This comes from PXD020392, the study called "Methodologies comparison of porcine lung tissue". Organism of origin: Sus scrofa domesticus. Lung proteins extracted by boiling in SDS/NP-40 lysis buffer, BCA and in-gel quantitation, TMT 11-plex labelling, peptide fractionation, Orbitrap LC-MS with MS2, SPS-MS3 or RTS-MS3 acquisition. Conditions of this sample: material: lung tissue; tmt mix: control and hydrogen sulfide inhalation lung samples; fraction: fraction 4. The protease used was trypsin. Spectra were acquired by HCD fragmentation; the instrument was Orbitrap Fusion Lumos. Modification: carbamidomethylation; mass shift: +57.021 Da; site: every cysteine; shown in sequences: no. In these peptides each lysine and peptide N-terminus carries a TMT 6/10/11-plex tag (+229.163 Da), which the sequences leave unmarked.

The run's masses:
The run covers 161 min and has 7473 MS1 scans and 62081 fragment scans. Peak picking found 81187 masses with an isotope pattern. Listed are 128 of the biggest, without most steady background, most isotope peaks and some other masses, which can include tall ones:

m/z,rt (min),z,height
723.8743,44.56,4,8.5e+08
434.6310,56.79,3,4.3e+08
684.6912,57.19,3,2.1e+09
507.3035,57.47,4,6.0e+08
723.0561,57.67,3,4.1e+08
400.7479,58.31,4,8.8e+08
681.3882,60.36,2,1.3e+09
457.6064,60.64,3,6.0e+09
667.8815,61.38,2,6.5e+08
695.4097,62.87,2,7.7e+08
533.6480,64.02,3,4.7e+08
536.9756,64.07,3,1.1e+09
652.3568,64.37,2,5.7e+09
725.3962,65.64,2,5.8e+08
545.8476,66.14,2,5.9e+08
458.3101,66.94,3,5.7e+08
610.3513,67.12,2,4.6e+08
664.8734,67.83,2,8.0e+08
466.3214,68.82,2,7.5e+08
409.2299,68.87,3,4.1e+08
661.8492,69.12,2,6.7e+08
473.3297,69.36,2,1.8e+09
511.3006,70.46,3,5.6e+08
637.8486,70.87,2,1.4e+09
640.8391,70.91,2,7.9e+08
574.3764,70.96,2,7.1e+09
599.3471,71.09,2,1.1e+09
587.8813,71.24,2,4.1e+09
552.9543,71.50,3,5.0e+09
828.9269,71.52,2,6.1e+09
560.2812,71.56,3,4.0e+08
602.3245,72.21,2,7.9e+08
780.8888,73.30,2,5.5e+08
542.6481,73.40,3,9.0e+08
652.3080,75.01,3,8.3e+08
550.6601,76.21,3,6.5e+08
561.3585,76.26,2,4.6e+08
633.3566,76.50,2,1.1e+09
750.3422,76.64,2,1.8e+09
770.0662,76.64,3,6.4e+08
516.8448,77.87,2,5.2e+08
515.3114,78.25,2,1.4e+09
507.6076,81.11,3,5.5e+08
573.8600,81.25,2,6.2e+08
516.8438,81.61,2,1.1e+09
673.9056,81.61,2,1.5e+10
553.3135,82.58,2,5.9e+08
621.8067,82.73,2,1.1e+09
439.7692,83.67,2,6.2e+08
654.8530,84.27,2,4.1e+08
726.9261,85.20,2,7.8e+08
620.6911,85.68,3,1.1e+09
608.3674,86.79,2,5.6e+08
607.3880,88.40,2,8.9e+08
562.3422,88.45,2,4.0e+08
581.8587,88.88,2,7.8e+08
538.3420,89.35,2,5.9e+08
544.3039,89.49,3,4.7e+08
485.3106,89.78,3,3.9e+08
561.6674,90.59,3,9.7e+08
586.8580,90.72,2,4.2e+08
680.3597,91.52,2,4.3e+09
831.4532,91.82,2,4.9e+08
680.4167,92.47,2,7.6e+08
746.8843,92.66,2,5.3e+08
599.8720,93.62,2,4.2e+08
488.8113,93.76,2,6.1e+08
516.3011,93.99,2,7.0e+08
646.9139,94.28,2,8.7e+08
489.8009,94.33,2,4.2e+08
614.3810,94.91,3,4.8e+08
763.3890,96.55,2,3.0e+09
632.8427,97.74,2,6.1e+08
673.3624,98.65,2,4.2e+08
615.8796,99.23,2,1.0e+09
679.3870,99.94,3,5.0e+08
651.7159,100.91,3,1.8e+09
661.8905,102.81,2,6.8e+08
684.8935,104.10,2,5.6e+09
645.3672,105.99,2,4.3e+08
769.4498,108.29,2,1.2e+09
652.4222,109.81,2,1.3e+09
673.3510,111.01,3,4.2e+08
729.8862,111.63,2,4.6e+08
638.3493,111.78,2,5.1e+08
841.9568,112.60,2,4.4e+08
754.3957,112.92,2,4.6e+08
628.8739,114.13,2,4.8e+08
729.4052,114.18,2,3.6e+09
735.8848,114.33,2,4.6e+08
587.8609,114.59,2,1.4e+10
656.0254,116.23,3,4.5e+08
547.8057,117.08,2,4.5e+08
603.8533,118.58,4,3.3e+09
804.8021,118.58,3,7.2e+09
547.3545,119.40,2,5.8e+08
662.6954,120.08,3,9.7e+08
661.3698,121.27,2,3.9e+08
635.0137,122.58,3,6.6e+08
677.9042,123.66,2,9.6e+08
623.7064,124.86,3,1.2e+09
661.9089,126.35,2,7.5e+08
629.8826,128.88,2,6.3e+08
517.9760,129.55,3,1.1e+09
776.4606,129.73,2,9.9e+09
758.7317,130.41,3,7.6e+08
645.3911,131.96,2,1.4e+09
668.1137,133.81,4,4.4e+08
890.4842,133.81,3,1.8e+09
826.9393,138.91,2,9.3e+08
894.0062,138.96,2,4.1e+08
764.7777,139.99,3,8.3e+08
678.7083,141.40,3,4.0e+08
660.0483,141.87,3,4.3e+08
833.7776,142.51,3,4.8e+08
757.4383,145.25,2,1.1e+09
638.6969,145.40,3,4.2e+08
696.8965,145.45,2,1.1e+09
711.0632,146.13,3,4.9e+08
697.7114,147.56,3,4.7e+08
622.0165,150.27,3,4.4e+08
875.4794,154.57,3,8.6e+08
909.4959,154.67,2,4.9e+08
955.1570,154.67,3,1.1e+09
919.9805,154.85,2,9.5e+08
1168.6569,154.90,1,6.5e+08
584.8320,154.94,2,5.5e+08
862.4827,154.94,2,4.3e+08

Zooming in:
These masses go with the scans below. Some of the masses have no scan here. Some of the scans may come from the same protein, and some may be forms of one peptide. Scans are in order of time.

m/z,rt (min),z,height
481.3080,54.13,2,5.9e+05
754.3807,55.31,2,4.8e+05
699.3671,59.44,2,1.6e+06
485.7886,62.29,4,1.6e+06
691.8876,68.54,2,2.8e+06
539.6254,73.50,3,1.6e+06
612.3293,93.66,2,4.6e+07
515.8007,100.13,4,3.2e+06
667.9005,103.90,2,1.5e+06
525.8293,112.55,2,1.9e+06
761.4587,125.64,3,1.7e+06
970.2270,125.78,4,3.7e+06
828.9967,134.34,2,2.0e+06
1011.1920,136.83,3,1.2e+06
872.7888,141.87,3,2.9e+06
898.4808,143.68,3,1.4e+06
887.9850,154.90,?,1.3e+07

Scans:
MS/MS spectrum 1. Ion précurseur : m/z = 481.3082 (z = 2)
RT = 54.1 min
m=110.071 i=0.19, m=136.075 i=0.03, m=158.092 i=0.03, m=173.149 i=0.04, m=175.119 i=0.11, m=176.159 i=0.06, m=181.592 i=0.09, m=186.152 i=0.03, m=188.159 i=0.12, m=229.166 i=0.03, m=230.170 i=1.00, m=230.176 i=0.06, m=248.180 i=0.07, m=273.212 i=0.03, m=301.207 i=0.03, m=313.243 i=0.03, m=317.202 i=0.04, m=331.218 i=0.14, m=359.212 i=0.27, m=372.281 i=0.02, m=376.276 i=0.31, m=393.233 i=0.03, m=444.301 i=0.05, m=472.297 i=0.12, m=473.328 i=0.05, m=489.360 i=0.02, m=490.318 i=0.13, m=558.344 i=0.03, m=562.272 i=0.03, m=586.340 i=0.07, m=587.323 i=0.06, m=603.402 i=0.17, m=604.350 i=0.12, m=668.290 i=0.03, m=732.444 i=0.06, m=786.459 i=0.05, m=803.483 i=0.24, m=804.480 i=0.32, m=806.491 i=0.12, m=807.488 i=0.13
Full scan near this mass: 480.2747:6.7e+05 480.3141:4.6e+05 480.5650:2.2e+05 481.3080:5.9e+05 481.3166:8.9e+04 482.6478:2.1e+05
Putative peptide: unidentified

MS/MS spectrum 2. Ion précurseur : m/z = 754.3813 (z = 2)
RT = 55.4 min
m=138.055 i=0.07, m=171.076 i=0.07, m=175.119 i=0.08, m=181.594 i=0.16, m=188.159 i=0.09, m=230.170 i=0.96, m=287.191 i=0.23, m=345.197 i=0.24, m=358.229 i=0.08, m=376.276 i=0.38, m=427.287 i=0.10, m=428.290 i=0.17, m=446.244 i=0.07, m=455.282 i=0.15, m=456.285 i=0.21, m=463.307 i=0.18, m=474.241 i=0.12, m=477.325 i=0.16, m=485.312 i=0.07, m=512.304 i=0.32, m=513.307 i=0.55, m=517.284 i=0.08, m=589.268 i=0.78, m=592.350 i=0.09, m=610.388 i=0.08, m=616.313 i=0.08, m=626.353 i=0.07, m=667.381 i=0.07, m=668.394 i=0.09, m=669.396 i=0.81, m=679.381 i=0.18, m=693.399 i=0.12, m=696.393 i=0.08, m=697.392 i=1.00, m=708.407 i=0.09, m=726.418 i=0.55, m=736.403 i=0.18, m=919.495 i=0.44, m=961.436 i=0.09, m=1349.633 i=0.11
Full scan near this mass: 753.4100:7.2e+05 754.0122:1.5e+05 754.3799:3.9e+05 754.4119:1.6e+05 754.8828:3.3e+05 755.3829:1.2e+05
Putative peptide: DEDPESETK (99%)
From: Outer dynein arm-docking complex subunit 2 (ODAD2, A0A480NQN9)
Peak annotations:
| m/z | ion |
|---|---|
| 376.276 | y1 |
| 477.325 | y2 |
| 693.399 | y4 |
| 919.495 | y6 |
| 345.197 | b1 |
| 474.241 | b2 |
| 589.268 | b3 |
| 446.244 | a2 |
| 230.170 | intact tag |

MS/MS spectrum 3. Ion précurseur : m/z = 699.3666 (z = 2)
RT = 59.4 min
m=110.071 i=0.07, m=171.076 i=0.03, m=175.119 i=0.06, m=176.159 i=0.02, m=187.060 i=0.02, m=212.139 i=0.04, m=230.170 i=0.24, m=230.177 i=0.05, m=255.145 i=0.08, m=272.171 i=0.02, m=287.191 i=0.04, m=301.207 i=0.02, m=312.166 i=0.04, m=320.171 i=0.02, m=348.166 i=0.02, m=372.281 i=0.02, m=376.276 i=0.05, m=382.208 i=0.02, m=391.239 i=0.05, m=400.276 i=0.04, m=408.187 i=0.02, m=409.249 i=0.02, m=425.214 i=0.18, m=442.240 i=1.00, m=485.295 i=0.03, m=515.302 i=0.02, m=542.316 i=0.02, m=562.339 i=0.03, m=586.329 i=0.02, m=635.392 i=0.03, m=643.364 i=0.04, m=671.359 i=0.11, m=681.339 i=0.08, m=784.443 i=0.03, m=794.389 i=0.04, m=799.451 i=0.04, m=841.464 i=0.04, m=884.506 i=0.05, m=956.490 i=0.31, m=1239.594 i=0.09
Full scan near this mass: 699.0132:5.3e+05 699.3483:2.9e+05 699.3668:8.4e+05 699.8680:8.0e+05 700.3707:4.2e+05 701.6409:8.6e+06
Putative peptide: GPTGELGDP[Oxidation]GPR (75%)
From: Collagen type IX alpha 3 chain (COL9A3, A0A8D1N974), if the peptide is right
Peak annotations:
| m/z | ion |
|---|---|
| 175.119 | y1 |
| 272.171 | y2 |
| 442.240 | y4 |
| 287.191 | b1 |
| 485.295 | b3 |
| 542.316 | b4 |
| 671.359 | b5 |
| 784.443 | b6 |
| 841.464 | b7 |
| 956.490 | b8 |
| 255.145 | y2-NH3 |
| 312.166 | y3-NH3 |
| 425.214 | y4-NH3 |
| 643.364 | a5 |
| 171.076 | int P[Oxidation]G |
| 230.170 | intact tag |

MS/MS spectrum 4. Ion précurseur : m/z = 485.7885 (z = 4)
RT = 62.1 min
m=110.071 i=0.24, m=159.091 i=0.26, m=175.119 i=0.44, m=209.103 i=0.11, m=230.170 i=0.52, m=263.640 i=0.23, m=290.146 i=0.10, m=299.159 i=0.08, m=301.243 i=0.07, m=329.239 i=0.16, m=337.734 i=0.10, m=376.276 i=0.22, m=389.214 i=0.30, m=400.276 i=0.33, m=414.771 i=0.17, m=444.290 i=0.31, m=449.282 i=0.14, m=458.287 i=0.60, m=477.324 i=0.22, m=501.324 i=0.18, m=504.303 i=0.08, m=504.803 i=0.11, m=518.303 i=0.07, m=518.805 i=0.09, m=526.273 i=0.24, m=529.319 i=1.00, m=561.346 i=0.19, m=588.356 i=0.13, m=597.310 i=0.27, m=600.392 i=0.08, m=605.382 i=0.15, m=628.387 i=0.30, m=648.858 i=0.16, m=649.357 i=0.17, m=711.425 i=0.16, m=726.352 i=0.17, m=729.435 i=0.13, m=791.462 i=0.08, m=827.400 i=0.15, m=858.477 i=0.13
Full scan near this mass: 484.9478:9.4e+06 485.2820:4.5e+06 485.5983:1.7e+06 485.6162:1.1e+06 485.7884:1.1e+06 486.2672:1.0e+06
Putative peptide: SKPGSPHWQTK (99%)
From: Mediator of RNA polymerase II transcription subunit 17 (MED17, A0A8D1PCC3)
Peak annotations:
| m/z | ion |
|---|---|
| 376.276 | y1 |
| 477.324 | y2 |
| 605.382 | y3 |
| 791.462 | y4 |
| 337.734 | b2++ |
| 414.771 | b4++ |
| 458.287 | b5++ |
| 588.356 | y3-NH3 |
| 449.282 | b5-H2O++ |
| 110.071 | Imm-H |
| 159.091 | Imm-W |
| 230.170 | intact tag |
Likely interfering peptide: VAEVTEAHVDR/3 at m/z 485.60, with y1 175.119, y2 290.146, y3 389.214, b2 400.276, y4 526.273, b3 529.319, y5 597.310, b4 628.387, y6 726.352, b5 729.435, y7 827.400, b6 858.477

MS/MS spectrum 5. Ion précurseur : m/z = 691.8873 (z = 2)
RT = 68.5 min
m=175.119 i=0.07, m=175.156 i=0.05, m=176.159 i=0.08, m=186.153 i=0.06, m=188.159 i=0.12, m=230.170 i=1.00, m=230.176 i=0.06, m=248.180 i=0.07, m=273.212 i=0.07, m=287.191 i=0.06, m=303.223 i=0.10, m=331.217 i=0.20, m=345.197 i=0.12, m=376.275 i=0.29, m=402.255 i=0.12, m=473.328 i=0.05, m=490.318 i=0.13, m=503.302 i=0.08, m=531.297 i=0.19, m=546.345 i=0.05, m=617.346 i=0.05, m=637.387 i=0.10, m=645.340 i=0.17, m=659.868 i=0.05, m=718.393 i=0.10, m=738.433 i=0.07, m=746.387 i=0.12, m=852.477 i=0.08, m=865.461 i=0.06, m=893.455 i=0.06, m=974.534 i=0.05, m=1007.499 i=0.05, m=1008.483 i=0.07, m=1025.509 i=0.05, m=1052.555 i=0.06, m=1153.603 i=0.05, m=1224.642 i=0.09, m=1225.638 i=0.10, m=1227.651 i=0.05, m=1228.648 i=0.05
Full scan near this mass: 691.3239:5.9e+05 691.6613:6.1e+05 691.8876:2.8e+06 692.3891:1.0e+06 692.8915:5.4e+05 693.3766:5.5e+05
Putative peptide: TAENTFNK (99%)
From: Non-structural maintenance of chromosomes element 4 (A0A8D0LIW3)
Peak annotations:
| m/z | ion |
|---|---|
| 376.275 | y1 |
| 490.318 | y2 |
| 637.387 | y3 |
| 738.433 | y4 |
| 852.477 | y5 |
| 1052.555 | y7 |
| 331.217 | b1 |
| 402.255 | b2 |
| 531.297 | b3 |
| 645.340 | b4 |
| 746.387 | b5 |
| 893.455 | b6 |
| 1007.499 | b7 |
| 303.223 | a1 |
| 503.302 | a3 |
| 617.346 | a4 |
| 718.393 | a5 |
| 865.461 | a6 |
| 230.170 | intact tag |

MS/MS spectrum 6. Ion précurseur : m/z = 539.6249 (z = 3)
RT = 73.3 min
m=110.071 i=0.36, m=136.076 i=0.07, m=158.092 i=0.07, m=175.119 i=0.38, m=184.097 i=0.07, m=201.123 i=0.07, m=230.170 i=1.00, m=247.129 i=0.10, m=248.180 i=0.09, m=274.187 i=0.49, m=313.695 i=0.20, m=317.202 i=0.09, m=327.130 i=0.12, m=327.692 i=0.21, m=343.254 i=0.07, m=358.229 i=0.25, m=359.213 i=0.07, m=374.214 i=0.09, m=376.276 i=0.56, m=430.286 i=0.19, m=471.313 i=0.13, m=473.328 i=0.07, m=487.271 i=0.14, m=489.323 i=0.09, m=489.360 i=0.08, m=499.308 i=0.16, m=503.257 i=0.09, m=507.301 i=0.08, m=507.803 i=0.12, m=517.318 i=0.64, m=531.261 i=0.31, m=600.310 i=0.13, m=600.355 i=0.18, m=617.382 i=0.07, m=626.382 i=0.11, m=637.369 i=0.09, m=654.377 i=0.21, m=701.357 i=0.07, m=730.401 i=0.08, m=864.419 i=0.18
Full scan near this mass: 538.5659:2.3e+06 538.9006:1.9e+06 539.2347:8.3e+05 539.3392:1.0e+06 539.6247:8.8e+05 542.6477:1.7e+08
Putative peptide: SLSHVYTPNDVR (99%)
From: Beta-hexosaminidase subunit beta (HEXB, Q29548)
Peak annotations:
| m/z | ion |
|---|---|
| 175.119 | y1 |
| 274.187 | y2 |
| 503.257 | y4 |
| 600.310 | y5 |
| 701.357 | y6 |
| 864.419 | y7 |
| 317.202 | b1 |
| 430.286 | b2 |
| 517.318 | b3 |
| 654.377 | b4 |
| 327.692 | b4++ |
| 158.092 | y1-NH3 |
| 499.308 | b3-H2O |
| 489.323 | a3 |
| 626.382 | a4 |
| 201.123 | int LS |
| 327.130 | int PND |
| 110.071 | Imm-H |
| 136.076 | Imm-Y |
| 230.170 | intact tag |

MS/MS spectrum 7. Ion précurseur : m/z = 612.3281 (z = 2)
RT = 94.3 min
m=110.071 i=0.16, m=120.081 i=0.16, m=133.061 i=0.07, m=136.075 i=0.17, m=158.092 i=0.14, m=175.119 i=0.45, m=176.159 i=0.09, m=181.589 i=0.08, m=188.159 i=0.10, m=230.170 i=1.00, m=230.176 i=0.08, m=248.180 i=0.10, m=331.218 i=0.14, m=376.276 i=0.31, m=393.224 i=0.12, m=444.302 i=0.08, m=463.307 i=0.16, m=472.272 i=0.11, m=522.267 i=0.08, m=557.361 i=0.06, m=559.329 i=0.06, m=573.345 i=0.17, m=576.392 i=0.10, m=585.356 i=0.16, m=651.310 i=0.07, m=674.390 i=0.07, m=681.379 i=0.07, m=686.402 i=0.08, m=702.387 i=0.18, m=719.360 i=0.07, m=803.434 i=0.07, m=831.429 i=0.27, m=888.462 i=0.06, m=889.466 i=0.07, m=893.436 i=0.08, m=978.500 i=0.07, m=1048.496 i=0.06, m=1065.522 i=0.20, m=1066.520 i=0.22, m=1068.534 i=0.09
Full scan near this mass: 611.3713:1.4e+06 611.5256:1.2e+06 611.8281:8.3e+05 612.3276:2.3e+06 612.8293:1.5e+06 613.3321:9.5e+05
Putative peptide: TLEEEFAR (99%)
From: non-specific serine/threonine protein kinase (SLK, A0A4X1TJZ9)
Peak annotations:
| m/z | ion |
|---|---|
| 175.119 | y1 |
| 393.224 | y3 |
| 522.267 | y4 |
| 651.310 | y5 |
| 893.436 | y7 |
| 331.218 | b1 |
| 444.302 | b2 |
| 573.345 | b3 |
| 702.387 | b4 |
| 831.429 | b5 |
| 978.500 | b6 |
| 158.092 | y1-NH3 |
| 674.390 | a4 |
| 803.434 | a5 |
| 120.081 | Imm-F |
| 230.170 | intact tag |
Likely interfering peptide: QGGITSDQAAVISK/3 at m/z 611.69, with y1 376.276, y2 463.307, b3 472.272, y3 576.392, b4 585.356, b5 686.402, b7 888.462

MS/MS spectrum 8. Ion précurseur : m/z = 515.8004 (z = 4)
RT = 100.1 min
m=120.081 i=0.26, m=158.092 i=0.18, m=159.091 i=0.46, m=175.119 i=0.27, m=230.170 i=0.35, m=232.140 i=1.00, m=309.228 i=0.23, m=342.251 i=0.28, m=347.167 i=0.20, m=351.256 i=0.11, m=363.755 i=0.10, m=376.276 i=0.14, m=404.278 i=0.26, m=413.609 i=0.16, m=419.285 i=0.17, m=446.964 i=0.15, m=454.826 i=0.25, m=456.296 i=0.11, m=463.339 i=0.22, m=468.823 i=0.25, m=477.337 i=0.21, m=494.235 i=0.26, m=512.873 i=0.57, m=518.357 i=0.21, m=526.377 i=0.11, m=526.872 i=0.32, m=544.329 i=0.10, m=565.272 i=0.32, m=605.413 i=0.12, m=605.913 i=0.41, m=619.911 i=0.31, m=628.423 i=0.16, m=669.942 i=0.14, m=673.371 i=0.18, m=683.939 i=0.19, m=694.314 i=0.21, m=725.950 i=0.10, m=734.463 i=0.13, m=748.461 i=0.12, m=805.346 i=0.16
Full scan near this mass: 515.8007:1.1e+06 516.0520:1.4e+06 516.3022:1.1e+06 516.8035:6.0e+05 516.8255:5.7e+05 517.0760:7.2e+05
Putative peptide: KRPIVWQEAFDGR (99%)
From: Beta-hexosaminidase subunit beta (HEXB, Q29548)
Peak annotations:
| m/z | ion |
|---|---|
| 175.119 | y1 |
| 232.140 | y2 |
| 347.167 | y3 |
| 494.235 | y4 |
| 565.272 | y5 |
| 694.314 | y6 |
| 477.337 | b4++ |
| 526.872 | b5++ |
| 619.911 | b6++ |
| 413.609 | b6+++ |
| 683.939 | b7++ |
| 456.296 | b7+++ |
| 748.461 | b8++ |
| 158.092 | y1-NH3 |
| 805.346 | y7-NH3 |
| 363.755 | b2-NH3++ |
| 468.823 | b4-NH3++ |
| 518.357 | b5-NH3++ |
| 120.081 | Imm-F |
| 159.091 | Imm-W |
| 230.170 | intact tag |

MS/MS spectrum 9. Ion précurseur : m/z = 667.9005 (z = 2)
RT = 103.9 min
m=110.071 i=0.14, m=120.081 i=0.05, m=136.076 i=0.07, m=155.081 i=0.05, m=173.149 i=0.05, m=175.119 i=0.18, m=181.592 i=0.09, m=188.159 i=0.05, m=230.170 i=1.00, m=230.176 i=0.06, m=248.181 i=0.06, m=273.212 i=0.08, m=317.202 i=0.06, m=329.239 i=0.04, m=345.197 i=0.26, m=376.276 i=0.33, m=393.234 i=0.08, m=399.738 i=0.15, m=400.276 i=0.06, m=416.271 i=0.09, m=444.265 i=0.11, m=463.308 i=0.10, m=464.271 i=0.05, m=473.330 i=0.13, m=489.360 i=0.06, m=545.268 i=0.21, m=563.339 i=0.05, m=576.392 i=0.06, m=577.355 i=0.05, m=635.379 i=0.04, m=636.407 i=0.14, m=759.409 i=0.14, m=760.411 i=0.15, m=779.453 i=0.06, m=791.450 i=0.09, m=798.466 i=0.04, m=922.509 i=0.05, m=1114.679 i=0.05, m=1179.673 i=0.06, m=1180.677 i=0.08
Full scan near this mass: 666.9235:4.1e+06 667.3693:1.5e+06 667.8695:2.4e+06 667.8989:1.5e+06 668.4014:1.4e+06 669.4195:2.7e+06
Putative peptide: DVISDISK (99%)
From: non-specific serine/threonine protein kinase (SLK, A0A4X1TJZ9)
Peak annotations:
| m/z | ion |
|---|---|
| 376.276 | y1 |
| 463.308 | y2 |
| 576.392 | y3 |
| 345.197 | b1 |
| 444.265 | b2 |
| 759.409 | b5 |
| 317.202 | a1 |
| 416.271 | a2 |
| 230.170 | intact tag |

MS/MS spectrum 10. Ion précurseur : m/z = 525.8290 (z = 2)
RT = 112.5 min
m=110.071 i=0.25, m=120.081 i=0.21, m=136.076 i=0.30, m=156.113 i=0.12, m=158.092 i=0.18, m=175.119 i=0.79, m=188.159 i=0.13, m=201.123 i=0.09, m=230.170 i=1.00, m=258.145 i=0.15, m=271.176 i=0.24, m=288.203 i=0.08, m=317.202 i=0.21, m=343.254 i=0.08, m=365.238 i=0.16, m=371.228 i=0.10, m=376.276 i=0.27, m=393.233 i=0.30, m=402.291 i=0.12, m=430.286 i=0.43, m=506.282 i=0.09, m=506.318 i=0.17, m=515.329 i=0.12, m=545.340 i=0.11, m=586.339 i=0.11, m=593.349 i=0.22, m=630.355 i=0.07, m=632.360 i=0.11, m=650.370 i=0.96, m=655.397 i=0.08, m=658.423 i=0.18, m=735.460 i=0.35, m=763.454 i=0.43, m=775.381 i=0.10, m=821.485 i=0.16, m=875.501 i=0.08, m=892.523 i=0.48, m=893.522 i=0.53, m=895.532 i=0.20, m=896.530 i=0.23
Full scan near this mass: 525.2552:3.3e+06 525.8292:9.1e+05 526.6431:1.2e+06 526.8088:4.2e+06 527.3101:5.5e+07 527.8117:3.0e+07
Putative peptide: YISGILR (85%) / YISGLLR (15%)
From: Phosphorylase b kinase regulatory subunit (PHKA1, F1RPM0)
Peak annotations, assuming the first:
| m/z | ion |
|---|---|
| 175.119 | y1 |
| 288.203 | y2 |
| 545.340 | y5 |
| 658.423 | y6 |
| 393.233 | b1 |
| 506.318 | b2 |
| 593.349 | b3 |
| 650.370 | b4 |
| 763.454 | b5 |
| 158.092 | y1-NH3 |
| 271.176 | y2-NH3 |
| 632.360 | b4-H2O |
| 365.238 | a1 |
| 735.460 | a5 |
| 201.123 | int IS |
| 258.145 | int ISG |
| 371.228 | int ISGI |
| 136.076 | Imm-Y |
| 230.170 | intact tag |

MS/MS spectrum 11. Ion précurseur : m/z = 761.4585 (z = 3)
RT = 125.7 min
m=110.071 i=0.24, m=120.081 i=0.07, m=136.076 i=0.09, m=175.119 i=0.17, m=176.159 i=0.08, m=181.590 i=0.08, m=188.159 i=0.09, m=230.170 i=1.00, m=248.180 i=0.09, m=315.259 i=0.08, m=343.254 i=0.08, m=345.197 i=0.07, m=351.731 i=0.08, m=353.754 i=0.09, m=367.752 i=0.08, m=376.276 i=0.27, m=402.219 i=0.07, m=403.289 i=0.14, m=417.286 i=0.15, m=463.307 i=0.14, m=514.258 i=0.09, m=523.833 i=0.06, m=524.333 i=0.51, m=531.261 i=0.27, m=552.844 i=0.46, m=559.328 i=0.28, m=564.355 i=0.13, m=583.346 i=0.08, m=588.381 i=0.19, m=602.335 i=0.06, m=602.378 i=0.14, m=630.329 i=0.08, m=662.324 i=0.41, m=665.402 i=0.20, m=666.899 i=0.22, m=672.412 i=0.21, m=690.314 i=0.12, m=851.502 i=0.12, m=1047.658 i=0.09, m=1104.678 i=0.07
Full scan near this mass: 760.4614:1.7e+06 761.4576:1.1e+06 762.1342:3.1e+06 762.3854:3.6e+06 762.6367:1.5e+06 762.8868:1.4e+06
Putative peptide: KFVVDGVEVSVTTSK (99%)
From: non-specific serine/threonine protein kinase (SLK, A0A4X1TJZ9)
Peak annotations:
| m/z | ion |
|---|---|
| 376.276 | y1 |
| 463.307 | y2 |
| 564.355 | y3 |
| 665.402 | y4 |
| 851.502 | y6 |
| 367.752 | b2++ |
| 417.286 | b3++ |
| 1047.658 | b5 |
| 524.333 | b5++ |
| 1104.678 | b6 |
| 552.844 | b6++ |
| 602.378 | b7++ |
| 666.899 | b8++ |
| 120.081 | Imm-F |
| 230.170 | intact tag |

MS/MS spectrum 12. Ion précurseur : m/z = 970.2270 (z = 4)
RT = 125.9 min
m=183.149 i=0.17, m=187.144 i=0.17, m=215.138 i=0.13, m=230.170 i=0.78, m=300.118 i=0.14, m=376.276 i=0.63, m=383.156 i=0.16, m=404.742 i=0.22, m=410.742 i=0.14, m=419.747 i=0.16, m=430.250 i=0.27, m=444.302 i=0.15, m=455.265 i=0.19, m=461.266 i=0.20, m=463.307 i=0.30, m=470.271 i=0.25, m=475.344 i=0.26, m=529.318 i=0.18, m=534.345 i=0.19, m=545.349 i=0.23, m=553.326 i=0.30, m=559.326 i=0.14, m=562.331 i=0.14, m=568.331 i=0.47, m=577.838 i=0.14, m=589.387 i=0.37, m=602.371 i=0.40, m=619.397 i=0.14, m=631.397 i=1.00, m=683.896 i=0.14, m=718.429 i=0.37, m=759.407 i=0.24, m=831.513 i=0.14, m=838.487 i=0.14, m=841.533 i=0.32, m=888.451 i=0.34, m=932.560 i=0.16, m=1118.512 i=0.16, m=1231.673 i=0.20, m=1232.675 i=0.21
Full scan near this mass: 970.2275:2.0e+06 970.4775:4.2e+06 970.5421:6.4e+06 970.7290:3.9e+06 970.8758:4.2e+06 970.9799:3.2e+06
Putative peptide: AEVTEEVEDGKEDDDDEETENSLPIPASK (90%)
From: non-specific serine/threonine protein kinase (SLK, A0A4X1TJZ9)
Peak annotations:
| m/z | ion |
|---|---|
| 376.276 | y1 |
| 463.307 | y2 |
| 534.345 | y3 |
| 631.397 | y4 |
| 841.533 | y6 |
| 430.250 | b2 |
| 529.318 | b3 |
| 759.407 | b5 |
| 888.451 | b6 |
| 230.170 | intact tag |

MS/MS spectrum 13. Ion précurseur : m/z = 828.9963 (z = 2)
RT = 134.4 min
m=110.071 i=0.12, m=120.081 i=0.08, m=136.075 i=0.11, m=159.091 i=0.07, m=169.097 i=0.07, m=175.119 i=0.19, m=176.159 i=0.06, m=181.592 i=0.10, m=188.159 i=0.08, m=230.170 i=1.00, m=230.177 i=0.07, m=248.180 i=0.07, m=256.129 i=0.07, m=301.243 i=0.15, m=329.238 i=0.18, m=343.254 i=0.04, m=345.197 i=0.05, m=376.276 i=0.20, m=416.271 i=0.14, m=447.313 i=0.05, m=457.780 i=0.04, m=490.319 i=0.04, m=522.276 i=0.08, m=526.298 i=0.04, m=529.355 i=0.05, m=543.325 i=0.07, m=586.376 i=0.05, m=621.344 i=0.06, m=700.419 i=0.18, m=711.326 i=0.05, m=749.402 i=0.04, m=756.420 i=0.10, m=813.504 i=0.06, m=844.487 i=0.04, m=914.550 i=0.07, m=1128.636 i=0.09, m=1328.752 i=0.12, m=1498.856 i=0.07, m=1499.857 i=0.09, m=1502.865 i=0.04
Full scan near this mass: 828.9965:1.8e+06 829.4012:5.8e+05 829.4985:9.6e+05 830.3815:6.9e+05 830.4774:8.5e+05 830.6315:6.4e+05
Putative peptide: VSIGNITLSPAISR (99%)
From: F-BAR domain only protein 2 (FCHO2, A0A4X1SLS8)
Peak annotations:
| m/z | ion |
|---|---|
| 175.119 | y1 |
| 543.325 | y5 |
| 844.487 | y8 |
| 1128.636 | y11 |
| 1328.752 | y13 |
| 329.238 | b1 |
| 416.271 | b2 |
| 529.355 | b3 |
| 586.376 | b4 |
| 700.419 | b5 |
| 813.504 | b6 |
| 914.550 | b7 |
| 526.298 | y5-NH3 |
| 301.243 | a1 |
| 256.129 | int SPA |
| 230.170 | intact tag |

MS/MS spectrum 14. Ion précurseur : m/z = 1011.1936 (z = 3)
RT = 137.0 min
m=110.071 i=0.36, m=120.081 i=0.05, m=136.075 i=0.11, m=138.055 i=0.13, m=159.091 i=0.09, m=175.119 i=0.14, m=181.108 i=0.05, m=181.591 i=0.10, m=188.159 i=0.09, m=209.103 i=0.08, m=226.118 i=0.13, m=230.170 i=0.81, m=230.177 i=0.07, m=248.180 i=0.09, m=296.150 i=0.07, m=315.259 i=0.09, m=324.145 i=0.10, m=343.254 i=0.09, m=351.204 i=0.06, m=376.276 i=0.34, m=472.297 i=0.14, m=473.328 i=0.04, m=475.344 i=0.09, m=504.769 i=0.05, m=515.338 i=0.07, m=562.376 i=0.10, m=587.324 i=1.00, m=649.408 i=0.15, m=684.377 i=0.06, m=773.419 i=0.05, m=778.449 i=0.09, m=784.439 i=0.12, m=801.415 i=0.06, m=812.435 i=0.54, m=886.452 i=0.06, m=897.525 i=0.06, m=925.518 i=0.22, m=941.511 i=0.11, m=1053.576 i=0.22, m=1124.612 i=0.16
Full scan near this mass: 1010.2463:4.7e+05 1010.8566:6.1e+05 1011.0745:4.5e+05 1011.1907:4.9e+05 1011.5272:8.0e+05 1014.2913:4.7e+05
Putative peptide: IEDPQIQAHWSNINDVYESSVK with an M+1 precursor (98%)
From: Mediator of RNA polymerase II transcription subunit 17 (MED17, A0A8D1PCC3)
Peak annotations:
| m/z | ion |
|---|---|
| 376.276 | y1 |
| 475.344 | y2 |
| 562.376 | y3 |
| 649.408 | y4 |
| 778.449 | y5 |
| 941.511 | y6 |
| 343.254 | b1 |
| 472.297 | b2 |
| 587.324 | b3 |
| 684.377 | b4 |
| 812.435 | b5 |
| 925.518 | b6 |
| 1053.576 | b7 |
| 1124.612 | b8 |
| 315.259 | a1 |
| 784.439 | a5 |
| 897.525 | a6 |
| 181.108 | int AH-CO |
| 209.103 | int AH |
| 226.118 | int PQ |
| 296.150 | int HW-CO |
| 324.145 | int HW |
| 110.071 | Imm-H |
| 136.075 | Imm-Y |
| 159.091 | Imm-W |
| 230.170 | intact tag |

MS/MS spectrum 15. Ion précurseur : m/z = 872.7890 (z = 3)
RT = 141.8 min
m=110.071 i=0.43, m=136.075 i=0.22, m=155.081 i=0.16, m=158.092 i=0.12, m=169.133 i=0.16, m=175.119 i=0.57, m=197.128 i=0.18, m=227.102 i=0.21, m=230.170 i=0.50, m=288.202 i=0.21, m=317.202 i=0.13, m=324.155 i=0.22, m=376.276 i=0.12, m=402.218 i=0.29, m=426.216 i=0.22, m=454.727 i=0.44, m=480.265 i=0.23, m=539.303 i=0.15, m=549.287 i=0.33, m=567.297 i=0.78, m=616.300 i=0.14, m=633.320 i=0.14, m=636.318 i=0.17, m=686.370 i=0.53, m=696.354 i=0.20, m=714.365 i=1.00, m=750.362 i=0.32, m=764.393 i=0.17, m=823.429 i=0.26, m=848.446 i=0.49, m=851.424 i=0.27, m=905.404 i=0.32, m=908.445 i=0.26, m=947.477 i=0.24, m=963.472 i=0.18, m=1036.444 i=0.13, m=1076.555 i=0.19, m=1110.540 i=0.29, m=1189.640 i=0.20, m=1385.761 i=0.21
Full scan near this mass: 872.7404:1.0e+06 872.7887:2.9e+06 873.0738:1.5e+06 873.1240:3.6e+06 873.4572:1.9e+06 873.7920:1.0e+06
Putative peptide: SYSFHGPPEPVLLDSSSILADR (99%)
From: Protein transport protein SEC23 (SEC23B, F1SBH2)
Peak annotations:
| m/z | ion |
|---|---|
| 175.119 | y1 |
| 848.446 | y8 |
| 963.472 | y9 |
| 1076.555 | y10 |
| 1189.640 | y11 |
| 1385.761 | y13 |
| 317.202 | b1 |
| 480.265 | b2 |
| 567.297 | b3 |
| 714.365 | b4 |
| 851.424 | b5 |
| 426.216 | b5++ |
| 908.445 | b6 |
| 454.727 | b6++ |
| 616.300 | b9++ |
| 158.092 | y1-NH3 |
| 549.287 | b3-H2O |
| 696.354 | b4-H2O |
| 539.303 | a3 |
| 686.370 | a4 |
| 823.429 | a5 |
| 155.081 | int GP |
| 169.133 | int PV-CO |
| 197.128 | int PV |
| 227.102 | int PE |
| 324.155 | int PPE |
| 110.071 | Imm-H |
| 136.075 | Imm-Y |
| 230.170 | intact tag |

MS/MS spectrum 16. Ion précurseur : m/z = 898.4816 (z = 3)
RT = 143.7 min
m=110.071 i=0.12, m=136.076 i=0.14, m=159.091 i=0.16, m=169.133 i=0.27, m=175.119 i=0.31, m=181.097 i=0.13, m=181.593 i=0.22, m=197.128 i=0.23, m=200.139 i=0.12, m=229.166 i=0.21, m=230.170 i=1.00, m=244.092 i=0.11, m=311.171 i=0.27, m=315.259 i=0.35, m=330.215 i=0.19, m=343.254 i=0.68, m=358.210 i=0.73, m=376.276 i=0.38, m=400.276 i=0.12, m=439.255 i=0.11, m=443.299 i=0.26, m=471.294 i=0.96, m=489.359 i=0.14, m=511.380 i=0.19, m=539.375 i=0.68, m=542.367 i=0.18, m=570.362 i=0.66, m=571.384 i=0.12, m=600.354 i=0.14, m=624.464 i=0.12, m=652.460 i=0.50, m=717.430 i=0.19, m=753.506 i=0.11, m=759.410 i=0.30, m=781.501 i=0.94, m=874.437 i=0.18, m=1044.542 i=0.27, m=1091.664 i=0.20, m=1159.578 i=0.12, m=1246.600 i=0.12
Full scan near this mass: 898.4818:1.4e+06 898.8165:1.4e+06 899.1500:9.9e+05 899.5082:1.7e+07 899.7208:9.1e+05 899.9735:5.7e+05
Putative peptide: LPVIEPVNINESDGIDQNTQIR (99%)
From: Non-structural maintenance of chromosomes element 4 (A0A8D0LIW3)
Peak annotations:
| m/z | ion |
|---|---|
| 175.119 | y1 |
| 759.410 | y6 |
| 874.437 | y7 |
| 1044.542 | y9 |
| 1159.578 | y10 |
| 1246.600 | y11 |
| 343.254 | b1 |
| 539.375 | b3 |
| 652.460 | b4 |
| 781.501 | b5 |
| 1091.664 | b8 |
| 315.259 | a1 |
| 511.380 | a3 |
| 624.464 | a4 |
| 753.506 | a5 |
| 311.171 | int PVN |
| 439.255 | int PVIE |
| 230.170 | intact tag |

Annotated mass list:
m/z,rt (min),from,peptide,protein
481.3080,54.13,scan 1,unassigned,-
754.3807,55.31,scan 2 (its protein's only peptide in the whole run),DEDPESETK,ODAD2 (rests on one peptide)
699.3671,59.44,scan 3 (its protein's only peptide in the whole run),GPTGELGDP[Oxidation]GPR (uncertain),"COL9A3, if the peptide is right (rests on one peptide)"
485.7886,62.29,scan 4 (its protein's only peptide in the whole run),SKPGSPHWQTK,MED17 (rests on one peptide)
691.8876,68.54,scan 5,TAENTFNK,Non-structural maintenance of chromosomes element 4 (A0A8D0LIW3)
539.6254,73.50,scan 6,SLSHVYTPNDVR,HEXB
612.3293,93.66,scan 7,TLEEEFAR,SLK
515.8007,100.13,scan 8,KRPIVWQEAFDGR,HEXB
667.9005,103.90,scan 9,DVISDISK,SLK
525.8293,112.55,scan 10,YISGILR,PHKA1
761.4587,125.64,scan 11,KFVVDGVEVSVTTSK,SLK
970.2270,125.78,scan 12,AEVTEEVEDGKEDDDDEETENSLPIPASK,SLK
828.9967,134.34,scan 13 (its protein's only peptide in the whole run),VSIGNITLSPAISR,FCHO2 (rests on one peptide)
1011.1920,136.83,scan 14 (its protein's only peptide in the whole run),IEDPQIQAHWSNINDVYESSVK with an M+1 precursor,MED17 (rests on one peptide)
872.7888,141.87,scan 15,SYSFHGPPEPVLLDSSSILADR,SEC23B
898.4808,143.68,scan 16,LPVIEPVNINESDGIDQNTQIR,Non-structural maintenance of chromosomes element 4 (A0A8D0LIW3)
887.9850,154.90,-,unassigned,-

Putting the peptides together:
- Scans 4 and 14: 2 peptides of Mediator of RNA polymerase II transcription subunit 17 (MED17, A0A8D1PCC3). These scans cover residues 284-294 and 455-476 of its 677 residues.
- Scans 5 and 16: 2 peptides of Non-structural maintenance of chromosomes element 4 (A0A8D0LIW3). These scans cover residues 204-211 and 326-347 of its 384 residues.
- Scans 6 and 8: 2 peptides of Beta-hexosaminidase subunit beta (HEXB, Q29548). These scans cover residues 235-246 and 374-386 of its 531 residues.
- Scans 7, 9, 11 and 12: 4 peptides of non-specific serine/threonine protein kinase (SLK, A0A4X1TJZ9). These scans cover residues 309-337, 538-545, 799-813 and 1190-1197 of its 1237 residues.